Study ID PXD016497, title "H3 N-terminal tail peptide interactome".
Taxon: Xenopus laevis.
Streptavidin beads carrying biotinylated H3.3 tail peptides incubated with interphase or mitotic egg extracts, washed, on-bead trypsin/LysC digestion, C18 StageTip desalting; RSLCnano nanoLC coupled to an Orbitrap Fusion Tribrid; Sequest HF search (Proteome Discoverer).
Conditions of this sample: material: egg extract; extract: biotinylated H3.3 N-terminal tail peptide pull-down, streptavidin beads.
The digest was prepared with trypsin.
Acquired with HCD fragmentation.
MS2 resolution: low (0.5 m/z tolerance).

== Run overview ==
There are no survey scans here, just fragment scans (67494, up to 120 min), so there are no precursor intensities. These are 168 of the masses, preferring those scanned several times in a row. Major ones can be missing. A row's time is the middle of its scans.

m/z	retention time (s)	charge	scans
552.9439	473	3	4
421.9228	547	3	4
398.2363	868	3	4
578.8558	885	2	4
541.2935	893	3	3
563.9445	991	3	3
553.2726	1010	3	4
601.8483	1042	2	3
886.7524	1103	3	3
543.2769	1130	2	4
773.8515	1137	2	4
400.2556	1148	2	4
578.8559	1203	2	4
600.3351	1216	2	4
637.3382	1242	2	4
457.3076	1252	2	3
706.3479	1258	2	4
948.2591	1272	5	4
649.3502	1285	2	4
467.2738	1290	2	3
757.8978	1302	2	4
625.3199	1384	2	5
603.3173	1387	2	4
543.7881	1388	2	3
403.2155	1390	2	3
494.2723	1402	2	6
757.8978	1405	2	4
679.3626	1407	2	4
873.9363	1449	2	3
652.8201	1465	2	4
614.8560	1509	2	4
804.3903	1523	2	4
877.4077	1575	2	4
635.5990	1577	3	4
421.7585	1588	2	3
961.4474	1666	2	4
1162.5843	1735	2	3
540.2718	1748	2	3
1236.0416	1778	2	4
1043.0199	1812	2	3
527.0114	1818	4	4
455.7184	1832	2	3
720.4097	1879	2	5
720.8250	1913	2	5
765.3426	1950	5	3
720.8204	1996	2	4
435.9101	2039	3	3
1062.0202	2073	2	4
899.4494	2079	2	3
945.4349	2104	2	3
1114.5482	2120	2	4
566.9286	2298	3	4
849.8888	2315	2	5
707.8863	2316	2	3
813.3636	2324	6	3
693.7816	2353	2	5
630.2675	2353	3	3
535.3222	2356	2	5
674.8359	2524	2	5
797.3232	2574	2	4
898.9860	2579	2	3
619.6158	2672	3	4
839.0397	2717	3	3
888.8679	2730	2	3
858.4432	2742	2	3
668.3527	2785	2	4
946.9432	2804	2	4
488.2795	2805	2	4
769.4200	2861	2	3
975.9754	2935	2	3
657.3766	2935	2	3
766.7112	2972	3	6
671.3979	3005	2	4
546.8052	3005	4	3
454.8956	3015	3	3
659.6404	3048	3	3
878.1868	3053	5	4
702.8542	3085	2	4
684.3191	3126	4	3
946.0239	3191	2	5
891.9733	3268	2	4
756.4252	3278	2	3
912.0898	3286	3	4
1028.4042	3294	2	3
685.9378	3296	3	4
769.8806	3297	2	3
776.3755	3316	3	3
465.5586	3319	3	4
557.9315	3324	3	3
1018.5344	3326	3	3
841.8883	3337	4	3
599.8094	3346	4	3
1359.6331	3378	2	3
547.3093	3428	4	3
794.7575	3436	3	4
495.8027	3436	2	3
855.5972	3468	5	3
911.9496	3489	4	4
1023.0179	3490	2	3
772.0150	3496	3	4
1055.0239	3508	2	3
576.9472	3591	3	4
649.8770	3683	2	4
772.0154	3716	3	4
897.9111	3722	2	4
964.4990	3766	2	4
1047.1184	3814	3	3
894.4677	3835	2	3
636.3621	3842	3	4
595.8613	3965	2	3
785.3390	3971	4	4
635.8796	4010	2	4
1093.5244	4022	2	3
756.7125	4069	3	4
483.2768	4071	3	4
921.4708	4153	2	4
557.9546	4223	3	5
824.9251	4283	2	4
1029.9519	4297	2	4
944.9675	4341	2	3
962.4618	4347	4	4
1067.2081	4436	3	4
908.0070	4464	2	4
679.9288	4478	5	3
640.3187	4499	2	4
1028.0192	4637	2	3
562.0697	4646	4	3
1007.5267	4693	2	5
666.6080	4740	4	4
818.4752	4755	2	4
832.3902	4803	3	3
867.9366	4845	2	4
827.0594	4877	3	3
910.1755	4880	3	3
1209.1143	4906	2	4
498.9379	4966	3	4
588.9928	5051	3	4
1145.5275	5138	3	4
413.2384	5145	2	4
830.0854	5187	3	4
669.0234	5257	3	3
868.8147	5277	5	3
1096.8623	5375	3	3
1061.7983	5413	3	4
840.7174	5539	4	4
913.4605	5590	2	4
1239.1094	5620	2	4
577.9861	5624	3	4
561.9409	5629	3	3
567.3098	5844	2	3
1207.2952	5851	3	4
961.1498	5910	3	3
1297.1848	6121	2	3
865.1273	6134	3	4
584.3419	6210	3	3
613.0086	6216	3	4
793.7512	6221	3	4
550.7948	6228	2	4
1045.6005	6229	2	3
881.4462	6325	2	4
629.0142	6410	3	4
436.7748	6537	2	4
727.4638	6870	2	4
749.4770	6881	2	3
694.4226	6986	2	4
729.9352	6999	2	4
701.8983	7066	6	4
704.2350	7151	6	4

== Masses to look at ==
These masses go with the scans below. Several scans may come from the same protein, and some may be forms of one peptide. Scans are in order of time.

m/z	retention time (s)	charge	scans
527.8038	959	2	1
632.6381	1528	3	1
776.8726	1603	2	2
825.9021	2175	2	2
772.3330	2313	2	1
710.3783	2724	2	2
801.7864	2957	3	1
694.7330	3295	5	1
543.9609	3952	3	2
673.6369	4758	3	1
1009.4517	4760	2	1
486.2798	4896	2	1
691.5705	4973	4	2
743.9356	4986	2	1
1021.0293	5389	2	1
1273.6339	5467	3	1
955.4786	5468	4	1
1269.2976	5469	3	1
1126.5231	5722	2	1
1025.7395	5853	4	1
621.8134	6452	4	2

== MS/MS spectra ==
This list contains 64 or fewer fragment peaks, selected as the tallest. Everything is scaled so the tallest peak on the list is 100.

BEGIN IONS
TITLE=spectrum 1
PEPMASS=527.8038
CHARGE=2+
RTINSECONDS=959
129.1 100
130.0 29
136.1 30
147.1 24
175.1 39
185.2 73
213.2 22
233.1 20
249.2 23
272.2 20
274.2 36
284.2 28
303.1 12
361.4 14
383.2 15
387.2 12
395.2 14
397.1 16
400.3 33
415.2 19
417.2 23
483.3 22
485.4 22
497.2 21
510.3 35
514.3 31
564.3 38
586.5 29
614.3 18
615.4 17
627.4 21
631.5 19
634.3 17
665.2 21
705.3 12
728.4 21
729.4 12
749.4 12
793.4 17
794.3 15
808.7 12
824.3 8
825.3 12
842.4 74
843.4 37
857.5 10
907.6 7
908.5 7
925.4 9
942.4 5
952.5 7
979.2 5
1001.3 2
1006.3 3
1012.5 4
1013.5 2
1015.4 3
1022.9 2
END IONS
Sequences that fit:
1. LVNTINPGAR (prob. 0.99)
From: ATP-dependent helicase RENT1 (upf1.S, Q6GNR2)
Explained peaks: 175.1 [y(1)+], 303.1 [y(3)+], 400.3 [y(4)+], 514.3 [y(5)+], 627.4 [y(6)+], 728.4 [y(7)+], 842.4 [y(8)+], 213.2 [b(2)+], 383.2 [y(4)-NH3+], 497.2 [y(5)-NH3+], 185.2 [a(2)+], 729.4 [y(7)+ iso1], 843.4 [y(8)+ iso1]

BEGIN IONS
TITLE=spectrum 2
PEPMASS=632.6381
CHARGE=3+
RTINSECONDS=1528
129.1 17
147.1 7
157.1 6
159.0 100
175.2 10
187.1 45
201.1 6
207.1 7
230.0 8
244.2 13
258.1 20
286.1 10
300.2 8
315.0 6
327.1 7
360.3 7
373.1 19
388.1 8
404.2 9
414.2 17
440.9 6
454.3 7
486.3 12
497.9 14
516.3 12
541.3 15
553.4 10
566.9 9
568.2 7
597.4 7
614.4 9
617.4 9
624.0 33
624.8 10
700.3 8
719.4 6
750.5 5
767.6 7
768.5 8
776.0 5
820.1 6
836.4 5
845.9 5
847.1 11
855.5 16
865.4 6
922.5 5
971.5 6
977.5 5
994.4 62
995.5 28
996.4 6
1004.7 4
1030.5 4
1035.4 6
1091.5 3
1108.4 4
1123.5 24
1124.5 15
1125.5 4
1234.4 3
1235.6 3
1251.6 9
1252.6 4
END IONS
Sequences that fit:
1. SVASGGWQEPENLHTQR (prob. 0.99)
From: Dynactin subunit 4 (dctn4.S, A0A8J0UUK1)
Explained peaks: 175.2 [y(1)+], 404.2 [y(3)+], 541.3 [y(4)+], 768.5 [y(6)+], 994.4 [y(8)+], 497.9 [y(8)++], 1123.5 [y(9)+], 1251.6 [y(10)+], 719.4 [y(11)++], 820.1 [y(14)++], 855.5 [y(15)++], 187.1 [b(2)+], 258.1 [b(3)+], 157.1 [y(1)-H2O+], 286.1 [y(2)-NH3+], 977.5 [y(8)-NH3+], 553.4 [y(9)-H2O++], 327.1 [b(4)-H2O+], 617.4 [y(10)-H2O++ or a(7)+], 159.0 [immonium W], 995.5 [y(8)+ iso1], 1124.5 [y(9)+ iso1], 1252.6 [y(10)+ iso1]

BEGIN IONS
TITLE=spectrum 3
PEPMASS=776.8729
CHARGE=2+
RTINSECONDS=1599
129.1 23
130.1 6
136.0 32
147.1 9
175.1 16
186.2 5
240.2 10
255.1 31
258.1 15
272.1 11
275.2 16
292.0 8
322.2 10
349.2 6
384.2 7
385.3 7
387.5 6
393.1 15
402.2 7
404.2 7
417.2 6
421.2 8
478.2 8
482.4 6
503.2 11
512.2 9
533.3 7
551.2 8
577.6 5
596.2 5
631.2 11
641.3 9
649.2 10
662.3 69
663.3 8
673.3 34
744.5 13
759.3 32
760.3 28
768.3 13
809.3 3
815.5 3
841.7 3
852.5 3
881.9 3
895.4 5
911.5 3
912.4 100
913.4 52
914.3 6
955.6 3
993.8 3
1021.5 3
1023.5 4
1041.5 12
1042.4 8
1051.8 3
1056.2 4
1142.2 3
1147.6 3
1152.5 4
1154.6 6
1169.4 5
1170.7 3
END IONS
Sequences that fit:
1. YGYQEPAAPVSSQR (prob. 0.99)
From: LIM and SH3 domain protein 1 (lasp1.S, A0A8J0TYS5)
Explained peaks: 175.1 [y(1)+], 673.3 [y(6)+], 744.5 [y(7)+], 815.5 [y(8)+], 912.4 [y(9)+], 1041.5 [y(10)+], 384.2 [b(3)+], 512.2 [b(4)+], 641.3 [b(5)+], 809.3 [b(7)+], 895.4 [y(9)-NH3+], 1023.5 [y(10)-H2O+], 1152.5 [y(11)-NH3+], 913.4 [y(9)+ iso1], 1042.4 [y(10)+ iso1]

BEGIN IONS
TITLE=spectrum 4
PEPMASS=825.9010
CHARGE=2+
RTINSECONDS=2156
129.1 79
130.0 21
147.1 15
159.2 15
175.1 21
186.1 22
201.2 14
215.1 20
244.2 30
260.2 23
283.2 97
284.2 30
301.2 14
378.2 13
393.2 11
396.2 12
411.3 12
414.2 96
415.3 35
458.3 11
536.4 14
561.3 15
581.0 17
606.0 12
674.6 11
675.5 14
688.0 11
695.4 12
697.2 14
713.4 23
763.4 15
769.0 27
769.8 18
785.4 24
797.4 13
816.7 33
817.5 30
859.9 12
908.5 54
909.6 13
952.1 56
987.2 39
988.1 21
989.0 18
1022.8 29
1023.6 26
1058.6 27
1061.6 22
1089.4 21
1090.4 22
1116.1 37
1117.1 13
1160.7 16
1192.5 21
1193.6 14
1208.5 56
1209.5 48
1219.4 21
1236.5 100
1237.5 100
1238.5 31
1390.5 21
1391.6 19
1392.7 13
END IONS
Sequences that fit:
1. WDEQRESGTFPGKI at M+1 (prob. 0.70)
From: Cytochrome c oxidase subunit (MGC82428, Q6NTR9), if the peptide is right
Explained peaks: 260.2 [y(2)+], 414.2 [y(4)+], 561.3 [y(5)+], 1089.4 [b(9)+], 1236.5 [b(10)+], 1390.5 [b(12)+], 396.2 [y(4)-H2O+], 697.2 [b(5)-H2O+], 1219.4 [y(11)+ or b(10)-NH3+], 816.7 [precursor-H2O++], 415.3 [y(4)+ iso1], 1391.6 [b(12)+ iso1]

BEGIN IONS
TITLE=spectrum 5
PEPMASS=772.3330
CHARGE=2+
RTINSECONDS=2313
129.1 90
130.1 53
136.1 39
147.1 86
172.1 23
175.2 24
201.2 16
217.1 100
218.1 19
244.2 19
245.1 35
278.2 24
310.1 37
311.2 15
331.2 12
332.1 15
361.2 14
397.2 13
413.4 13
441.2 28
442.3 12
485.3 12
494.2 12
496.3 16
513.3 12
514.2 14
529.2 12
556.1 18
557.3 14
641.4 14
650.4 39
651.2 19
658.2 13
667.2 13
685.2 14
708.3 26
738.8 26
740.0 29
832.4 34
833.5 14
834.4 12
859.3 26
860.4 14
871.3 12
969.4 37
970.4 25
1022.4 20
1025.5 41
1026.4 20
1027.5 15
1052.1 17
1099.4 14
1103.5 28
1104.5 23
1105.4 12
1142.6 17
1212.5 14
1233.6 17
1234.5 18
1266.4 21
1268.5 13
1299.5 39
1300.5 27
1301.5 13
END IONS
Sequences that fit:
1. MLSNEHFEDYMK (prob. 0.99)
From: Cytosolic fatty-acid binding proteins domain-containing protein (XELAEV_18027898mg, A0A974CYF3)
Explained peaks: 147.1 [y(1)+], 278.2 [y(2)+], 441.2 [y(3)+], 556.1 [y(4)+], 685.2 [y(5)+], 832.4 [y(6)+], 969.4 [y(7)+], 485.3 [y(7)++], 1212.5 [y(9)+], 1299.5 [y(10)+], 650.4 [y(10)++], 245.1 [b(2)+], 332.1 [b(3)+], 859.3 [b(7)+], 1103.5 [b(9)+], 1266.4 [b(10)+], 129.1 [y(1)-H2O+], 217.1 [a(2)+], 136.1 [immonium Y], 833.5 [y(6)+ iso1], 860.4 [b(7)+ iso1], 1104.5 [b(9)+ iso1], 1300.5 [y(10)+ iso1]

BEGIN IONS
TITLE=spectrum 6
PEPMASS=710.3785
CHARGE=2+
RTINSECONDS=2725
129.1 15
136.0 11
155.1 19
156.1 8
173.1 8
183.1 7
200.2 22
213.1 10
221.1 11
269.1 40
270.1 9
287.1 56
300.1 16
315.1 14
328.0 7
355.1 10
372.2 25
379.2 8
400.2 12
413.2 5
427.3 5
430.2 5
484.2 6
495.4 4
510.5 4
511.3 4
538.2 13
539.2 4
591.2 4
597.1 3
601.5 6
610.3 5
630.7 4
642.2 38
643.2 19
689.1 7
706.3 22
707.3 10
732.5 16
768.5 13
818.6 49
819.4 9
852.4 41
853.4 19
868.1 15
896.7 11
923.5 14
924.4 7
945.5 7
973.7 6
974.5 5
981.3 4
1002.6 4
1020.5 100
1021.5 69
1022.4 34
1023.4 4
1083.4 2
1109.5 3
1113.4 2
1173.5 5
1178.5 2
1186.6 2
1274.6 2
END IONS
Sequences that fit:
1. ATNIPAPLPDDPAK (prob. 0.99)
From: Dynactin subunit 4 (dctn4.S, A0A8J0UUK1)
Explained peaks: 315.1 [y(3)+], 430.2 [y(4)+], 642.2 [y(6)+], 852.4 [y(8)+], 923.5 [y(9)+], 1020.5 [y(10)+], 173.1 [b(2)+], 287.1 [b(3)+], 400.2 [b(4)+], 129.1 [y(1)-H2O+], 200.2 [y(2)-H2O+], 413.2 [y(4)-NH3+], 1002.6 [y(10)-H2O+], 155.1 [b(2)-H2O+], 269.1 [b(3)-H2O+], 372.2 [a(4)+], 643.2 [y(6)+ iso1], 853.4 [y(8)+ iso1], 924.4 [y(9)+ iso1], 1021.5 [y(10)+ iso1]

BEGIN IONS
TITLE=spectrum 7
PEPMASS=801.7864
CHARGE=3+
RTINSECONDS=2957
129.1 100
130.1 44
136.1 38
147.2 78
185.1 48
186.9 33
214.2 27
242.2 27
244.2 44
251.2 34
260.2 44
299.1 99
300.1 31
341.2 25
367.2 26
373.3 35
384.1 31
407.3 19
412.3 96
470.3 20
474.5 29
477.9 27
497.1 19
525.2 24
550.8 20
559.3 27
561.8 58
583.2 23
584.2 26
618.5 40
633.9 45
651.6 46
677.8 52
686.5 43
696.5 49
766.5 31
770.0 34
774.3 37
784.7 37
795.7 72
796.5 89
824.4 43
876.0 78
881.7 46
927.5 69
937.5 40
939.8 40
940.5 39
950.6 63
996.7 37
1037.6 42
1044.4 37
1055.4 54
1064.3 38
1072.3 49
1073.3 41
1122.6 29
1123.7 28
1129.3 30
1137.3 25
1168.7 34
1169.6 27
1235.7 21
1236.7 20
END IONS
Sequences that fit:
1. IANLLKPDKEIIQNGDHMIIK (prob. 0.99)
From: Cytosolic fatty-acid binding proteins domain-containing protein (XELAEV_18027898mg, A0A974CYF3)
Explained peaks: 147.2 [y(1)+], 260.2 [y(2)+], 373.3 [y(3)+], 407.3 [y(7)++], 927.5 [y(8)+], 1055.4 [y(9)+], 1168.7 [y(10)+], 770.0 [y(13)++], 876.0 [y(15)++], 939.8 [y(16)++], 996.7 [y(17)++], 185.1 [b(2)+], 299.1 [b(3)+], 412.3 [b(4)+], 525.2 [b(5)+], 1122.6 [b(10)+], 561.8 [b(10)++], 1235.7 [b(11)+], 618.5 [b(11)++], 824.4 [b(15)++], 950.6 [b(17)++], 677.8 [b(18)+++], 1129.3 [b(20)++], 129.1 [y(1)-H2O+], 242.2 [y(2)-H2O+], 1169.6 [y(10)+ iso1], 1236.7 [b(11)+ iso1]

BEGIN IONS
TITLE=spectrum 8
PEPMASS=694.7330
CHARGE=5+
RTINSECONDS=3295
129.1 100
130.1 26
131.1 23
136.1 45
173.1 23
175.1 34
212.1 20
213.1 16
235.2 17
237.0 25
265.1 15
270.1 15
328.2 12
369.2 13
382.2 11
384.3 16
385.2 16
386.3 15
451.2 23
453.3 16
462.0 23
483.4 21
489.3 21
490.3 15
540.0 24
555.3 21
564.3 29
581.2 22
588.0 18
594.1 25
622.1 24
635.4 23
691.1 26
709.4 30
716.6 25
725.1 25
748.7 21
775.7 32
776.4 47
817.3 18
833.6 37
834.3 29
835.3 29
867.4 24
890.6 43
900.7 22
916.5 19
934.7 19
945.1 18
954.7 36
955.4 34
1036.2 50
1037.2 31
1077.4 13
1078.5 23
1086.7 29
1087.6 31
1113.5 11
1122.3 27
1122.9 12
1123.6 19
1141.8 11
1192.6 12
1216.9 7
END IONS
Sequences that fit:
1. SAKPVGPDDMGATATYELDTEKDKDAQAIFER (prob. 0.99)
From: LOC446953 protein (rnf113a.S, A3KND7)
Explained peaks: 175.1 [y(1)+], 451.2 [y(3)+], 564.3 [y(4)+], 635.4 [y(5)+], 382.2 [y(6)++], 834.3 [y(7)+], 1192.6 [y(10)+], 833.6 [y(14)++], 954.7 [y(16)++], 1036.2 [y(17)++], 1086.7 [y(18)++], 1122.3 [y(19)++], 748.7 [y(19)+++], 384.3 [b(4)+], 483.4 [b(5)+], 867.4 [b(9)+], 270.1 [b(3)-NH3+], 136.1 [immonium Y]

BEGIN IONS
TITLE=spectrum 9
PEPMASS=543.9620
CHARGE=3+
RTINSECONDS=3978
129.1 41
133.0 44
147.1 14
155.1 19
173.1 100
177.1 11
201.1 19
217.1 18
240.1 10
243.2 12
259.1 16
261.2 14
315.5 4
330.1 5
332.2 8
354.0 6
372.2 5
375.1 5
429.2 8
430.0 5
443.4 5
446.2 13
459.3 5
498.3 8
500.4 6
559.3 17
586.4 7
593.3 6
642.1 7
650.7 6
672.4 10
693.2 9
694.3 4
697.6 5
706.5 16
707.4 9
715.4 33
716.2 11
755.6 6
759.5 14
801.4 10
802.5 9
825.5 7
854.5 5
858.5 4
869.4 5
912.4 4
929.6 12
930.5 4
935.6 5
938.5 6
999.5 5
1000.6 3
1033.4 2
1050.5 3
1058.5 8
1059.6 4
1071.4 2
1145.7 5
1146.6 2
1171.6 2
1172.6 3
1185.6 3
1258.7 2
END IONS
Sequences that fit:
1. SIEELEKELLNGQK (prob. 0.99)
From: Glycerol-3-phosphate dehydrogenase [NAD(+)] (MGC83663, Q6GN03)
Explained peaks: 147.1 [y(1)+], 332.2 [y(3)+], 446.2 [y(4)+], 559.3 [y(5)+], 672.4 [y(6)+], 801.4 [y(7)+], 929.6 [y(8)+], 1058.5 [y(9)+], 1171.6 [y(10)+], 586.4 [y(10)++], 715.4 [y(12)++], 201.1 [b(2)+], 330.1 [b(3)+], 459.3 [b(4)+], 1071.4 [b(9)+], 129.1 [y(1)-H2O+], 429.2 [y(4)-NH3+], 706.5 [y(12)-H2O++], 173.1 [a(2)+], 930.5 [y(8)+ iso1], 1059.6 [y(9)+ iso1]

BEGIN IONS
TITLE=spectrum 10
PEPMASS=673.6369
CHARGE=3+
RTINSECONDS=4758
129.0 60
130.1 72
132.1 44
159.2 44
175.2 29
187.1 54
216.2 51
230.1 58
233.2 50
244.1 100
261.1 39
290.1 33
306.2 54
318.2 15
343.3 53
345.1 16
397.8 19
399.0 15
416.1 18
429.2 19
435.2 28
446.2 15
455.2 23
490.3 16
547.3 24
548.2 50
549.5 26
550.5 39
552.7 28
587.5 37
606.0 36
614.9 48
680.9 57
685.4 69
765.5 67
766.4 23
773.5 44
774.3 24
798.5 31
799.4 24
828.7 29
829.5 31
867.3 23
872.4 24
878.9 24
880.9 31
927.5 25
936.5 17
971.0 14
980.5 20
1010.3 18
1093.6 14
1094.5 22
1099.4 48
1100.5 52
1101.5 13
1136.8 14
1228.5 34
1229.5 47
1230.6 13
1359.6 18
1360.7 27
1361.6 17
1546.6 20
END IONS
Sequences that fit:
1. GWTQWMEGDELHLEMR at M+1 (prob. 0.99)
From: Cytosolic fatty-acid binding proteins domain-containing protein (XELAEV_18027898mg, A0A974CYF3)
Explained peaks: 175.2 [y(1)+], 306.2 [y(2)+], 435.2 [y(3)+], 548.2 [y(4)+], 685.4 [y(5)+], 343.3 [y(5)++], 798.5 [y(6)+], 927.5 [y(7)+], 1099.4 [y(9)+], 550.5 [y(9)++], 1228.5 [y(10)+], 614.9 [y(10)++], 1359.6 [y(11)+], 773.5 [y(12)++], 244.1 [b(2)+], 345.1 [b(3)+], 878.9 [y(14)-H2O++], 455.2 [b(4)-H2O+], 216.2 [a(2)+], 159.2 [immonium W]

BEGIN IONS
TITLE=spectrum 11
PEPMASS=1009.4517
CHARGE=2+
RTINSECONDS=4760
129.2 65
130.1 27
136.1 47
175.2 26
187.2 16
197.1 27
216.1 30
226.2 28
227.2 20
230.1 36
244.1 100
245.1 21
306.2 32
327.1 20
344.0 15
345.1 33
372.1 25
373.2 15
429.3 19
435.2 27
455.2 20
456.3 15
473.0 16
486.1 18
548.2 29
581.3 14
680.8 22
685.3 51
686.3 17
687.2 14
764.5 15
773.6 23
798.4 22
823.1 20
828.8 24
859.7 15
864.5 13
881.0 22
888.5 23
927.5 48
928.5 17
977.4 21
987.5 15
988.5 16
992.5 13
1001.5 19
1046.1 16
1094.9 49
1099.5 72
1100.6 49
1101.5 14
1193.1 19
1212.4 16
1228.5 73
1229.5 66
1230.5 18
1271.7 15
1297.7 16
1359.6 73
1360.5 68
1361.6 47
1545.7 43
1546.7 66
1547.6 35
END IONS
Sequences that fit:
1. GWTQWMEGDELHLEMR (prob. 0.99)
From: Cytosolic fatty-acid binding proteins domain-containing protein (XELAEV_18027898mg, A0A974CYF3)
Explained peaks: 175.2 [y(1)+], 306.2 [y(2)+], 435.2 [y(3)+], 548.2 [y(4)+], 685.3 [y(5)+], 798.4 [y(6)+], 927.5 [y(7)+], 1099.5 [y(9)+], 1228.5 [y(10)+], 1359.6 [y(11)+], 680.8 [y(11)++], 1545.7 [y(12)+], 773.6 [y(12)++], 244.1 [b(2)+], 345.1 [b(3)+], 226.2 [b(2)-H2O+], 327.1 [b(3)-H2O+], 455.2 [b(4)-H2O+], 216.1 [a(2)+], 686.3 [y(5)+ iso1], 928.5 [y(7)+ iso1], 1100.6 [y(9)+ iso1], 1229.5 [y(10)+ iso1], 1360.5 [y(11)+ iso1]

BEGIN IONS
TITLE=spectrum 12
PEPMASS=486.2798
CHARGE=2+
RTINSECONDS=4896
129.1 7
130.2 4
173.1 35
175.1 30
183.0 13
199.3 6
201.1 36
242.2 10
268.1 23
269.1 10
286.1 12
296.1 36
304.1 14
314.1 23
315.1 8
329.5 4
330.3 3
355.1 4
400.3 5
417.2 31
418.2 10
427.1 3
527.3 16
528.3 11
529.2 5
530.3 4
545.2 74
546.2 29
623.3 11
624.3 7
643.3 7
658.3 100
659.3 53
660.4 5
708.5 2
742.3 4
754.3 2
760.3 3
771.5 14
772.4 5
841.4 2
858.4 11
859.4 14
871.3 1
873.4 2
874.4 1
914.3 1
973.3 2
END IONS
Sequences that fit:
1. [+42.0106]-ASLLQLER (prob. 0.99)
From: Dynactin subunit 4 (dctn4.S, A0A8J0UUK1)
Explained peaks: 175.1 [y(1)+], 304.1 [y(2)+], 417.2 [y(3)+], 545.2 [y(4)+], 658.3 [y(5)+], 771.5 [y(6)+], 858.4 [y(7)+], 201.1 [b(2)+], 314.1 [b(3)+], 427.1 [b(4)+], 400.3 [y(3)-NH3+], 841.4 [y(7)-NH3+], 183.0 [b(2)-H2O+], 296.1 [b(3)-H2O+], 173.1 [a(2)+], 286.1 [a(3)+ or y(2)-H2O+], 527.3 [a(5)+ or y(4)-H2O+], 418.2 [y(3)+ iso1], 546.2 [y(4)+ iso1], 659.3 [y(5)+ iso1], 772.4 [y(6)+ iso1]

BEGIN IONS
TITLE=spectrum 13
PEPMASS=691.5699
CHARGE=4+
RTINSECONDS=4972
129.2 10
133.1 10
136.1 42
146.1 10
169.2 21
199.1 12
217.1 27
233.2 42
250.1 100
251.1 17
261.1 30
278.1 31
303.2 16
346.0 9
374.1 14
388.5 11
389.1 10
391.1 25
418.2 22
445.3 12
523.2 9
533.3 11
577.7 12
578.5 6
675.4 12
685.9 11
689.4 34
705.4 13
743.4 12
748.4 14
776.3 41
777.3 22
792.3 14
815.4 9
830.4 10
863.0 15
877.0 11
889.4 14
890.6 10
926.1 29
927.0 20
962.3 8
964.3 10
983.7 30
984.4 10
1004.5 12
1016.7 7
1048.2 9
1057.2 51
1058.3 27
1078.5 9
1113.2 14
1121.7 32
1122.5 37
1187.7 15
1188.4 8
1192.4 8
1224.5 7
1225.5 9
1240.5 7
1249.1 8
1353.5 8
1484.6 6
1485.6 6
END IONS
Sequences that fit:
1. NYIMEFDVGREFEEDLSGVDDRK (prob. 0.99)
From: Cytosolic fatty-acid binding proteins domain-containing protein (XELAEV_18027898mg, A0A974CYF3)
Explained peaks: 303.2 [y(2)+], 418.2 [y(3)+], 533.3 [y(4)+], 689.4 [y(6)+], 776.3 [y(7)+], 889.4 [y(8)+], 445.3 [y(8)++], 1004.5 [y(9)+], 705.4 [y(12)++], 926.1 [y(16)++], 983.7 [y(17)++], 1057.2 [y(18)++], 1121.7 [y(19)++], 278.1 [b(2)+], 391.1 [b(3)+], 1225.5 [b(10)+], 129.2 [y(1)-H2O+], 1048.2 [y(18)-H2O++], 261.1 [b(2)-NH3+], 374.1 [b(3)-NH3+], 1484.6 [b(12)-NH3+], 250.1 [a(2)+], 136.1 [immonium Y], 777.3 [y(7)+ iso1], 890.6 [y(8)+ iso1], 1485.6 [b(12)-NH3+ iso1]

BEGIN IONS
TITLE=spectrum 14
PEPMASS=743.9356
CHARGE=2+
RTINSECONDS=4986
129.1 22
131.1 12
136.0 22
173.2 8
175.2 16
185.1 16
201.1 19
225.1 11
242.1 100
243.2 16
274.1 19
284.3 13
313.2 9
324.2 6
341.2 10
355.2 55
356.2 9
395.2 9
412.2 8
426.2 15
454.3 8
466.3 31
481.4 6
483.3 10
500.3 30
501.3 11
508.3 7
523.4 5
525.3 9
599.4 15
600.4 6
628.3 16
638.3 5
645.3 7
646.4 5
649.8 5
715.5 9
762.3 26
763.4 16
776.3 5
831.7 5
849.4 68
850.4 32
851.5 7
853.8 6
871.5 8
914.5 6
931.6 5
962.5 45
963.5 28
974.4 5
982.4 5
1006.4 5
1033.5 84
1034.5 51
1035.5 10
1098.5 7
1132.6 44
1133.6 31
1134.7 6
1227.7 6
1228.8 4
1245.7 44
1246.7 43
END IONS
Sequences that fit:
1. IQLVALSYVPEVR (prob. 0.99)
From: Dynactin subunit 4 (dctn4.S, A0A8J0UUK1)
Explained peaks: 175.2 [y(1)+], 274.1 [y(2)+], 500.3 [y(4)+], 599.4 [y(5)+], 762.3 [y(6)+], 849.4 [y(7)+], 962.5 [y(8)+], 1033.5 [y(9)+], 1132.6 [y(10)+], 1245.7 [y(11)+], 242.1 [b(2)+], 355.2 [b(3)+], 454.3 [b(4)+], 525.3 [b(5)+], 638.3 [b(6)+], 483.3 [y(4)-NH3+], 1227.7 [y(11)-H2O+], 225.1 [b(2)-NH3+], 508.3 [b(5)-NH3+], 871.5 [b(8)-NH3+], 426.2 [a(4)+], 136.0 [immonium Y], 356.2 [b(3)+ iso1], 501.3 [y(4)+ iso1], 600.4 [y(5)+ iso1], 763.4 [y(6)+ iso1], 850.4 [y(7)+ iso1], 963.5 [y(8)+ iso1], 1034.5 [y(9)+ iso1], 1133.6 [y(10)+ iso1], 1228.8 [y(11)-H2O+ iso1], 1246.7 [y(11)+ iso1]

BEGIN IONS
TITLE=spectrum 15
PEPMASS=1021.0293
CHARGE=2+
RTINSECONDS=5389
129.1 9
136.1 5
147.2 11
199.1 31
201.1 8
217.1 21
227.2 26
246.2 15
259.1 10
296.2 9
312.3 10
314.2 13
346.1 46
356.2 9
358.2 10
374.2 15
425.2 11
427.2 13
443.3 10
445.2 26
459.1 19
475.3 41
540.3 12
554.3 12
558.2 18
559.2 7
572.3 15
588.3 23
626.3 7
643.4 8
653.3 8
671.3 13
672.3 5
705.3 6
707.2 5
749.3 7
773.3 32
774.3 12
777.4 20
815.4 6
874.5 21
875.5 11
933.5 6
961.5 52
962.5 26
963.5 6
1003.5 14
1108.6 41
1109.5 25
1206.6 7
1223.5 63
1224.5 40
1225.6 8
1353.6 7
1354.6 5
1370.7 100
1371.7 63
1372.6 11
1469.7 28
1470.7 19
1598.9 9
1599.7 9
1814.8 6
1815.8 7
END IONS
Sequences that fit:
1. LLSEEVFDFSTGQITQVK (prob. 0.99)
From: Exportin-1 (xpo1.S, Q6NS03)
Explained peaks: 147.2 [y(1)+], 246.2 [y(2)+], 374.2 [y(3)+], 475.3 [y(4)+], 588.3 [y(5)+], 773.3 [y(7)+], 874.5 [y(8)+], 961.5 [y(9)+], 1108.6 [y(10)+], 1223.5 [y(11)+], 1370.7 [y(12)+], 1469.7 [y(13)+], 1598.9 [y(14)+], 1814.8 [y(16)+], 227.2 [b(2)+], 314.2 [b(3)+], 443.3 [b(4)+], 572.3 [b(5)+], 671.3 [b(6)+], 933.5 [b(8)+], 129.1 [y(1)-H2O+], 356.2 [y(3)-H2O+], 1206.6 [y(11)-NH3+], 1353.6 [y(12)-NH3+], 296.2 [b(3)-H2O+], 425.2 [b(4)-H2O+], 554.3 [b(5)-H2O+], 653.3 [b(6)-H2O+], 199.1 [a(2)+], 643.4 [a(6)+], 672.3 [b(6)+ iso1], 774.3 [y(7)+ iso1], 875.5 [y(8)+ iso1], 962.5 [y(9)+ iso1], 1109.5 [y(10)+ iso1], 1224.5 [y(11)+ iso1], 1354.6 [y(12)-NH3+ iso1], 1371.7 [y(12)+ iso1], 1470.7 [y(13)+ iso1], 1599.7 [y(14)+ iso1], 1815.8 [y(16)+ iso1]

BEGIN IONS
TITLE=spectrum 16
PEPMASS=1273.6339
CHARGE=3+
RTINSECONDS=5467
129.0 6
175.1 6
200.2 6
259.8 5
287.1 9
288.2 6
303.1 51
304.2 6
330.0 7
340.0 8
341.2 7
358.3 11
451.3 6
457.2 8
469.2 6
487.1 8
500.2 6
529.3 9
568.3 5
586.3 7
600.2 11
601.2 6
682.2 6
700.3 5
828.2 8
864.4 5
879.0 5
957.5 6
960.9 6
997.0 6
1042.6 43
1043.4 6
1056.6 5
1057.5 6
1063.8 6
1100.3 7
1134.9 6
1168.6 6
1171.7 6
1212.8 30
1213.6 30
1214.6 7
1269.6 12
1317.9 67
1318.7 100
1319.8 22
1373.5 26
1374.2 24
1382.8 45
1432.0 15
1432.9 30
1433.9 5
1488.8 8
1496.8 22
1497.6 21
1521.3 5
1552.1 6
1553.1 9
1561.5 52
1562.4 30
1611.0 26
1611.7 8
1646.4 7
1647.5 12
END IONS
Sequences that fit:
1. IESAQAVEEVEPLPEDYYTRPINLTEVTTLDQR (prob. 0.90)
From: Dynactin subunit 4 (dctn4.S, A0A8J0UUK1)
Explained peaks: 175.1 [y(1)+], 303.1 [y(2)+], 1212.8 [y(20)++], 1269.6 [y(21)++], 1317.9 [y(22)++], 1432.0 [y(24)++], 330.0 [b(3)+], 529.3 [b(5)+], 600.2 [b(6)+], 828.2 [b(8)+], 957.5 [b(9)+], 1056.6 [b(10)+], 682.2 [b(7)-NH3+], 1373.5 [y(23)-H2O++ or y(23)-NH3++]

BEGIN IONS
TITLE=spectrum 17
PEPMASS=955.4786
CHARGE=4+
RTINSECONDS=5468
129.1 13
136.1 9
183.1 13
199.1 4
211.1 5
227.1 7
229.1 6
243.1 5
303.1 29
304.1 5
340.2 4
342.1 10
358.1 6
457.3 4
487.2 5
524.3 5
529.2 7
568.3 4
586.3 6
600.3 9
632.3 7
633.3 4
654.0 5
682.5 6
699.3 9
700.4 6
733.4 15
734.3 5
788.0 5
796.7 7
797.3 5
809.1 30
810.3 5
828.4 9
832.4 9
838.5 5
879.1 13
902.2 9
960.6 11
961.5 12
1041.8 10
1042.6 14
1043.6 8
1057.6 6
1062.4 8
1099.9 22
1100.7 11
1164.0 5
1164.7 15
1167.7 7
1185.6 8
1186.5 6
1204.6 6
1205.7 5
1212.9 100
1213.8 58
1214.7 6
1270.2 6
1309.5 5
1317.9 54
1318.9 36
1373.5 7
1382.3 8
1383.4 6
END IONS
The same neutral mass as scan 16, in a different charge state and at about the same time. Shared peaks include scan 16's b(5)+, b(6)+, b(8)+, y(2)+, y(20)++ and y(22)++.
Sequences that fit:
1. IESAQAVEEVEPLPEDYYTRPINLTEVTTLDQR (prob. 0.99)
From: Dynactin subunit 4 (dctn4.S, A0A8J0UUK1)
Explained peaks: 303.1 [y(2)+], 632.3 [y(5)+], 733.4 [y(6)+], 832.4 [y(7)+], 961.5 [y(8)+], 960.6 [y(16)++], 1041.8 [y(17)++], 1099.9 [y(18)++], 1212.9 [y(20)++], 809.1 [y(20)+++], 1317.9 [y(22)++], 1382.3 [y(23)++], 243.1 [b(2)+], 529.2 [b(5)+], 600.3 [b(6)+], 699.3 [b(7)+], 828.4 [b(8)+], 1185.6 [b(11)+], 879.1 [y(15)++ or y(22)+++], 136.1 [immonium Y], 734.3 [y(6)+ iso1], 1186.5 [b(11)+ iso1]

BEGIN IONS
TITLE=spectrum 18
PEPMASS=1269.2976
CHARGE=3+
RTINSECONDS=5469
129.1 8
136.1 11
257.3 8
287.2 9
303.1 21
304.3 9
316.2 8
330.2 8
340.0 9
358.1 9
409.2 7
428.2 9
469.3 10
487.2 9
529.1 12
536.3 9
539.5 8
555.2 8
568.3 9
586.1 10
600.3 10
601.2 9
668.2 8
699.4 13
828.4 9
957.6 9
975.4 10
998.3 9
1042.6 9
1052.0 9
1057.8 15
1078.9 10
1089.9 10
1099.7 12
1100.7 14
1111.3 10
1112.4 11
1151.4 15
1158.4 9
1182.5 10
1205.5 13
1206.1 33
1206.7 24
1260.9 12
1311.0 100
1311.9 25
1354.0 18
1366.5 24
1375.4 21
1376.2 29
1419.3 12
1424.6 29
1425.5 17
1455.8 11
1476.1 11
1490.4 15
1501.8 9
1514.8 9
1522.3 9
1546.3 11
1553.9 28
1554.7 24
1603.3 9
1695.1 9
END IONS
Sequences that fit:
1. IESAQAVEEVEPLPDDYYTRPINLTEVTTLDQR at M+1 (prob. 0.75)
2. IESAQAVEEVEPLPDDYYTRPIN[+0.9840]LTEVTTLDQR (prob. 0.05)
From: a variant or close relative of Dynactin subunit 4 (dctn4.S, A0A8J0UUK1)
Explained peaks for the first candidate: 303.1 [y(2)+], 1099.7 [y(18)++], 1206.1 [y(20)++], 1311.0 [y(22)++], 1375.4 [y(23)++], 1424.6 [y(24)++], 1553.9 [y(26)++], 1603.3 [y(27)++], 330.2 [b(3)+], 529.1 [b(5)+], 600.3 [b(6)+], 699.4 [b(7)+], 828.4 [b(8)+], 957.6 [b(9)+], 257.3 [y(4)-H2O++], 136.1 [immonium Y]

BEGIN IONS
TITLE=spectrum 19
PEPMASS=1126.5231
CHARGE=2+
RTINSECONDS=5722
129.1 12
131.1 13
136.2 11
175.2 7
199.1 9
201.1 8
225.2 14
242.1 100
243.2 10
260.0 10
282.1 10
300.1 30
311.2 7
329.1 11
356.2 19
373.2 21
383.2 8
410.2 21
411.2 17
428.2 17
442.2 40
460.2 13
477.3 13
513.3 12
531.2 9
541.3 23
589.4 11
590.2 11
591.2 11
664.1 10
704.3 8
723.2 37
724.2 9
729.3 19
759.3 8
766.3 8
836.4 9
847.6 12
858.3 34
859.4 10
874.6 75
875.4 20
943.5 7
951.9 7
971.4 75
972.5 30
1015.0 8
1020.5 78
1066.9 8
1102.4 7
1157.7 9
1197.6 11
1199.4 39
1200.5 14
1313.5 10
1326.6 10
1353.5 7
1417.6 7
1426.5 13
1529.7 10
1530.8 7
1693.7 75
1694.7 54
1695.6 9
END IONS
Sequences that fit:
1. LQMSVPGILNPHEIPEEMCD (prob. 0.99)
From: Exportin-1 (xpo1.S, Q6NS03)
Explained peaks: 723.2 [y(6)+], 836.4 [y(7)+], 1102.4 [y(9)+], 1199.4 [y(10)+], 1313.5 [y(11)+], 1426.5 [y(12)+], 1693.7 [y(15)+], 847.6 [y(15)++], 242.1 [b(2)+], 373.2 [b(3)+], 460.2 [b(4)+], 1529.7 [b(14)+], 591.2 [y(10)-H2O++], 225.2 [b(2)-NH3+], 356.2 [b(3)-NH3+], 442.2 [b(4)-H2O+], 541.3 [b(5)-H2O+], 531.2 [a(5)+], 724.2 [y(6)+ iso1], 1200.5 [y(10)+ iso1], 1530.8 [b(14)+ iso1], 1694.7 [y(15)+ iso1]

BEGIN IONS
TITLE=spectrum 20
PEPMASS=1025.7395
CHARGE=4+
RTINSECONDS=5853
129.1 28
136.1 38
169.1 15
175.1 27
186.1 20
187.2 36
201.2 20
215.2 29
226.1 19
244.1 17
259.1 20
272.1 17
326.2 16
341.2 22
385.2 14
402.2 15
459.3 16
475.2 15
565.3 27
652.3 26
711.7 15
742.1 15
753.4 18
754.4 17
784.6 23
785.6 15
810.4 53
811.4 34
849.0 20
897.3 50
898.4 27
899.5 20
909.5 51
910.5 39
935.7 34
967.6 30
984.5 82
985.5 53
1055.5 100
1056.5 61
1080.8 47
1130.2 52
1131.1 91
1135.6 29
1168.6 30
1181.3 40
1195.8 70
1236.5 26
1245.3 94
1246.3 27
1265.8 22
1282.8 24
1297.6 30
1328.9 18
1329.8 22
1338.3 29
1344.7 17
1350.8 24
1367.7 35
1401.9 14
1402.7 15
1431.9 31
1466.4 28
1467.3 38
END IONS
Sequences that fit:
1. KGFDFQWPQPDKPMFFYVTQGQEEIASSGTSYLNR at M+1 (prob. 0.80)
From: ATP-dependent helicase RENT1 (upf1.S, Q6GNR2), if the peptide is right
Explained peaks: 175.1 [y(1)+], 402.2 [y(3)+], 565.3 [y(4)+], 652.3 [y(5)+], 753.4 [y(6)+], 810.4 [y(7)+], 897.3 [y(8)+], 984.5 [y(9)+], 1055.5 [y(10)+], 1168.6 [y(11)+], 1297.6 [y(12)+], 186.1 [b(2)+], 909.5 [b(7)+], 1080.8 [b(17)++], 1130.2 [b(18)++], 1401.9 [b(23)++], 1466.4 [b(24)++], 272.1 [y(2)-NH3+], 385.2 [y(3)-NH3+], 169.1 [b(2)-NH3+], 136.1 [immonium Y], 811.4 [y(7)+ iso1], 898.4 [y(8)+ iso1], 985.5 [y(9)+ iso1], 1056.5 [y(10)+ iso1]

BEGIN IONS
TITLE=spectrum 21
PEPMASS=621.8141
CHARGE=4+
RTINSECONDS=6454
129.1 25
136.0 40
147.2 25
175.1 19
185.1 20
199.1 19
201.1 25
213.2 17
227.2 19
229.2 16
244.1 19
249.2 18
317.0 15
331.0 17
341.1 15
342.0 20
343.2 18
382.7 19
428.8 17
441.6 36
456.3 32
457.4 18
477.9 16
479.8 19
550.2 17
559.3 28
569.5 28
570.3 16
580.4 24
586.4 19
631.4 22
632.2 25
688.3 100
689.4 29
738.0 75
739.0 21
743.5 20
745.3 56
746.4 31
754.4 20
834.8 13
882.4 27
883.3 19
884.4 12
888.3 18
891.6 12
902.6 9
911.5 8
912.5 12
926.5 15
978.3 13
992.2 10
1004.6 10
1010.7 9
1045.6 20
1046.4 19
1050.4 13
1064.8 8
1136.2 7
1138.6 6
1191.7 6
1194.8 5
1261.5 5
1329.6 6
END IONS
Sequences that fit:
1. LDINLLDNVVNCLYHGEGAQQR (prob. 0.99)
From: Exportin-1 (xpo1.S, Q6NS03)
Explained peaks: 175.1 [y(1)+], 559.3 [y(5)+], 688.3 [y(6)+], 745.3 [y(7)+], 882.4 [y(8)+], 441.6 [y(8)++], 1045.6 [y(9)+], 1261.5 [y(11)+], 631.4 [y(11)++], 738.0 [y(13)++], 229.2 [b(2)+], 456.3 [b(4)+], 569.5 [b(5)+], 911.5 [b(8)+], 1010.7 [b(9)+], 992.2 [b(18)++], 201.1 [a(2)+], 342.0 [b(3)+ or b(6)++], 136.0 [immonium Y], 689.4 [y(6)+ iso1], 746.4 [y(7)+ iso1], 883.3 [y(8)+ iso1]

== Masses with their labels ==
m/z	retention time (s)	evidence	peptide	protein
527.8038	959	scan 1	LVNTINPGAR	upf1.S
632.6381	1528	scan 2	SVASGGWQEPENLHTQR	dctn4.S
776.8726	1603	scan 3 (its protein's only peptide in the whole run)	YGYQEPAAPVSSQR	lasp1.S (rests on one peptide)
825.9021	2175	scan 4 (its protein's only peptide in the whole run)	WDEQRESGTFPGKI at M+1 (uncertain)	Cytochrome c oxidase subunit (Q6NTR9), if the peptide is right (rests on one peptide)
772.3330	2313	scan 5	MLSNEHFEDYMK	Cytosolic fatty-acid binding proteins domain-containing protein (A0A974CYF3)
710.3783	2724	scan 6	ATNIPAPLPDDPAK	dctn4.S
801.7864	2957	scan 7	IANLLKPDKEIIQNGDHMIIK	Cytosolic fatty-acid binding proteins domain-containing protein (A0A974CYF3)
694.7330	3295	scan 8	SAKPVGPDDMGATATYELDTEKDKDAQAIFER	rnf113a.S
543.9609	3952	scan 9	SIEELEKELLNGQK	Glycerol-3-phosphate dehydrogenase [NAD(+)] (Q6GN03)
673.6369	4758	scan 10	GWTQWMEGDELHLEMR at M+1	Cytosolic fatty-acid binding proteins domain-containing protein (A0A974CYF3)
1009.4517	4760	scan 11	GWTQWMEGDELHLEMR	Cytosolic fatty-acid binding proteins domain-containing protein (A0A974CYF3)
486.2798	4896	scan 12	[+42.0106]-ASLLQLER	dctn4.S
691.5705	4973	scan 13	NYIMEFDVGREFEEDLSGVDDRK	Cytosolic fatty-acid binding proteins domain-containing protein (A0A974CYF3)
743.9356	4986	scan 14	IQLVALSYVPEVR	dctn4.S
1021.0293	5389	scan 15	LLSEEVFDFSTGQITQVK	xpo1.S
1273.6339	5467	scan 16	IESAQAVEEVEPLPEDYYTRPINLTEVTTLDQR	dctn4.S
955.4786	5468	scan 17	IESAQAVEEVEPLPEDYYTRPINLTEVTTLDQR	dctn4.S
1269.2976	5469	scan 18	IESAQAVEEVEPLPDDYYTRPINLTEVTTLDQR at M+1 (uncertain)	a variant or close relative of dctn4.S
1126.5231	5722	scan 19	LQMSVPGILNPHEIPEEMCD	xpo1.S
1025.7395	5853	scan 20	KGFDFQWPQPDKPMFFYVTQGQEEIASSGTSYLNR at M+1 (uncertain)	upf1.S, if the peptide is right
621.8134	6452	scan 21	LDINLLDNVVNCLYHGEGAQQR	xpo1.S

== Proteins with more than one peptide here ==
- Scans 2, 6, 12, 14, 16, 17 and 18: 6 peptides of Dynactin subunit 4 (dctn4.S, A0A8J0UUK1) or of its close relatives.
- Scans 5, 7, 10, 11 and 13: 4 peptides of Cytosolic fatty-acid binding proteins domain-containing protein (XELAEV_18027898mg, A0A974CYF3). These scans cover residues 41-52, 63-83, 90-112 and 136-151 of its 166 residues.
- Scans 15, 19 and 21: 3 peptides of Exportin-1 (xpo1.S, Q6NS03). These scans cover residues 23-44, 173-190 and 1052-1071 of its 1071 residues.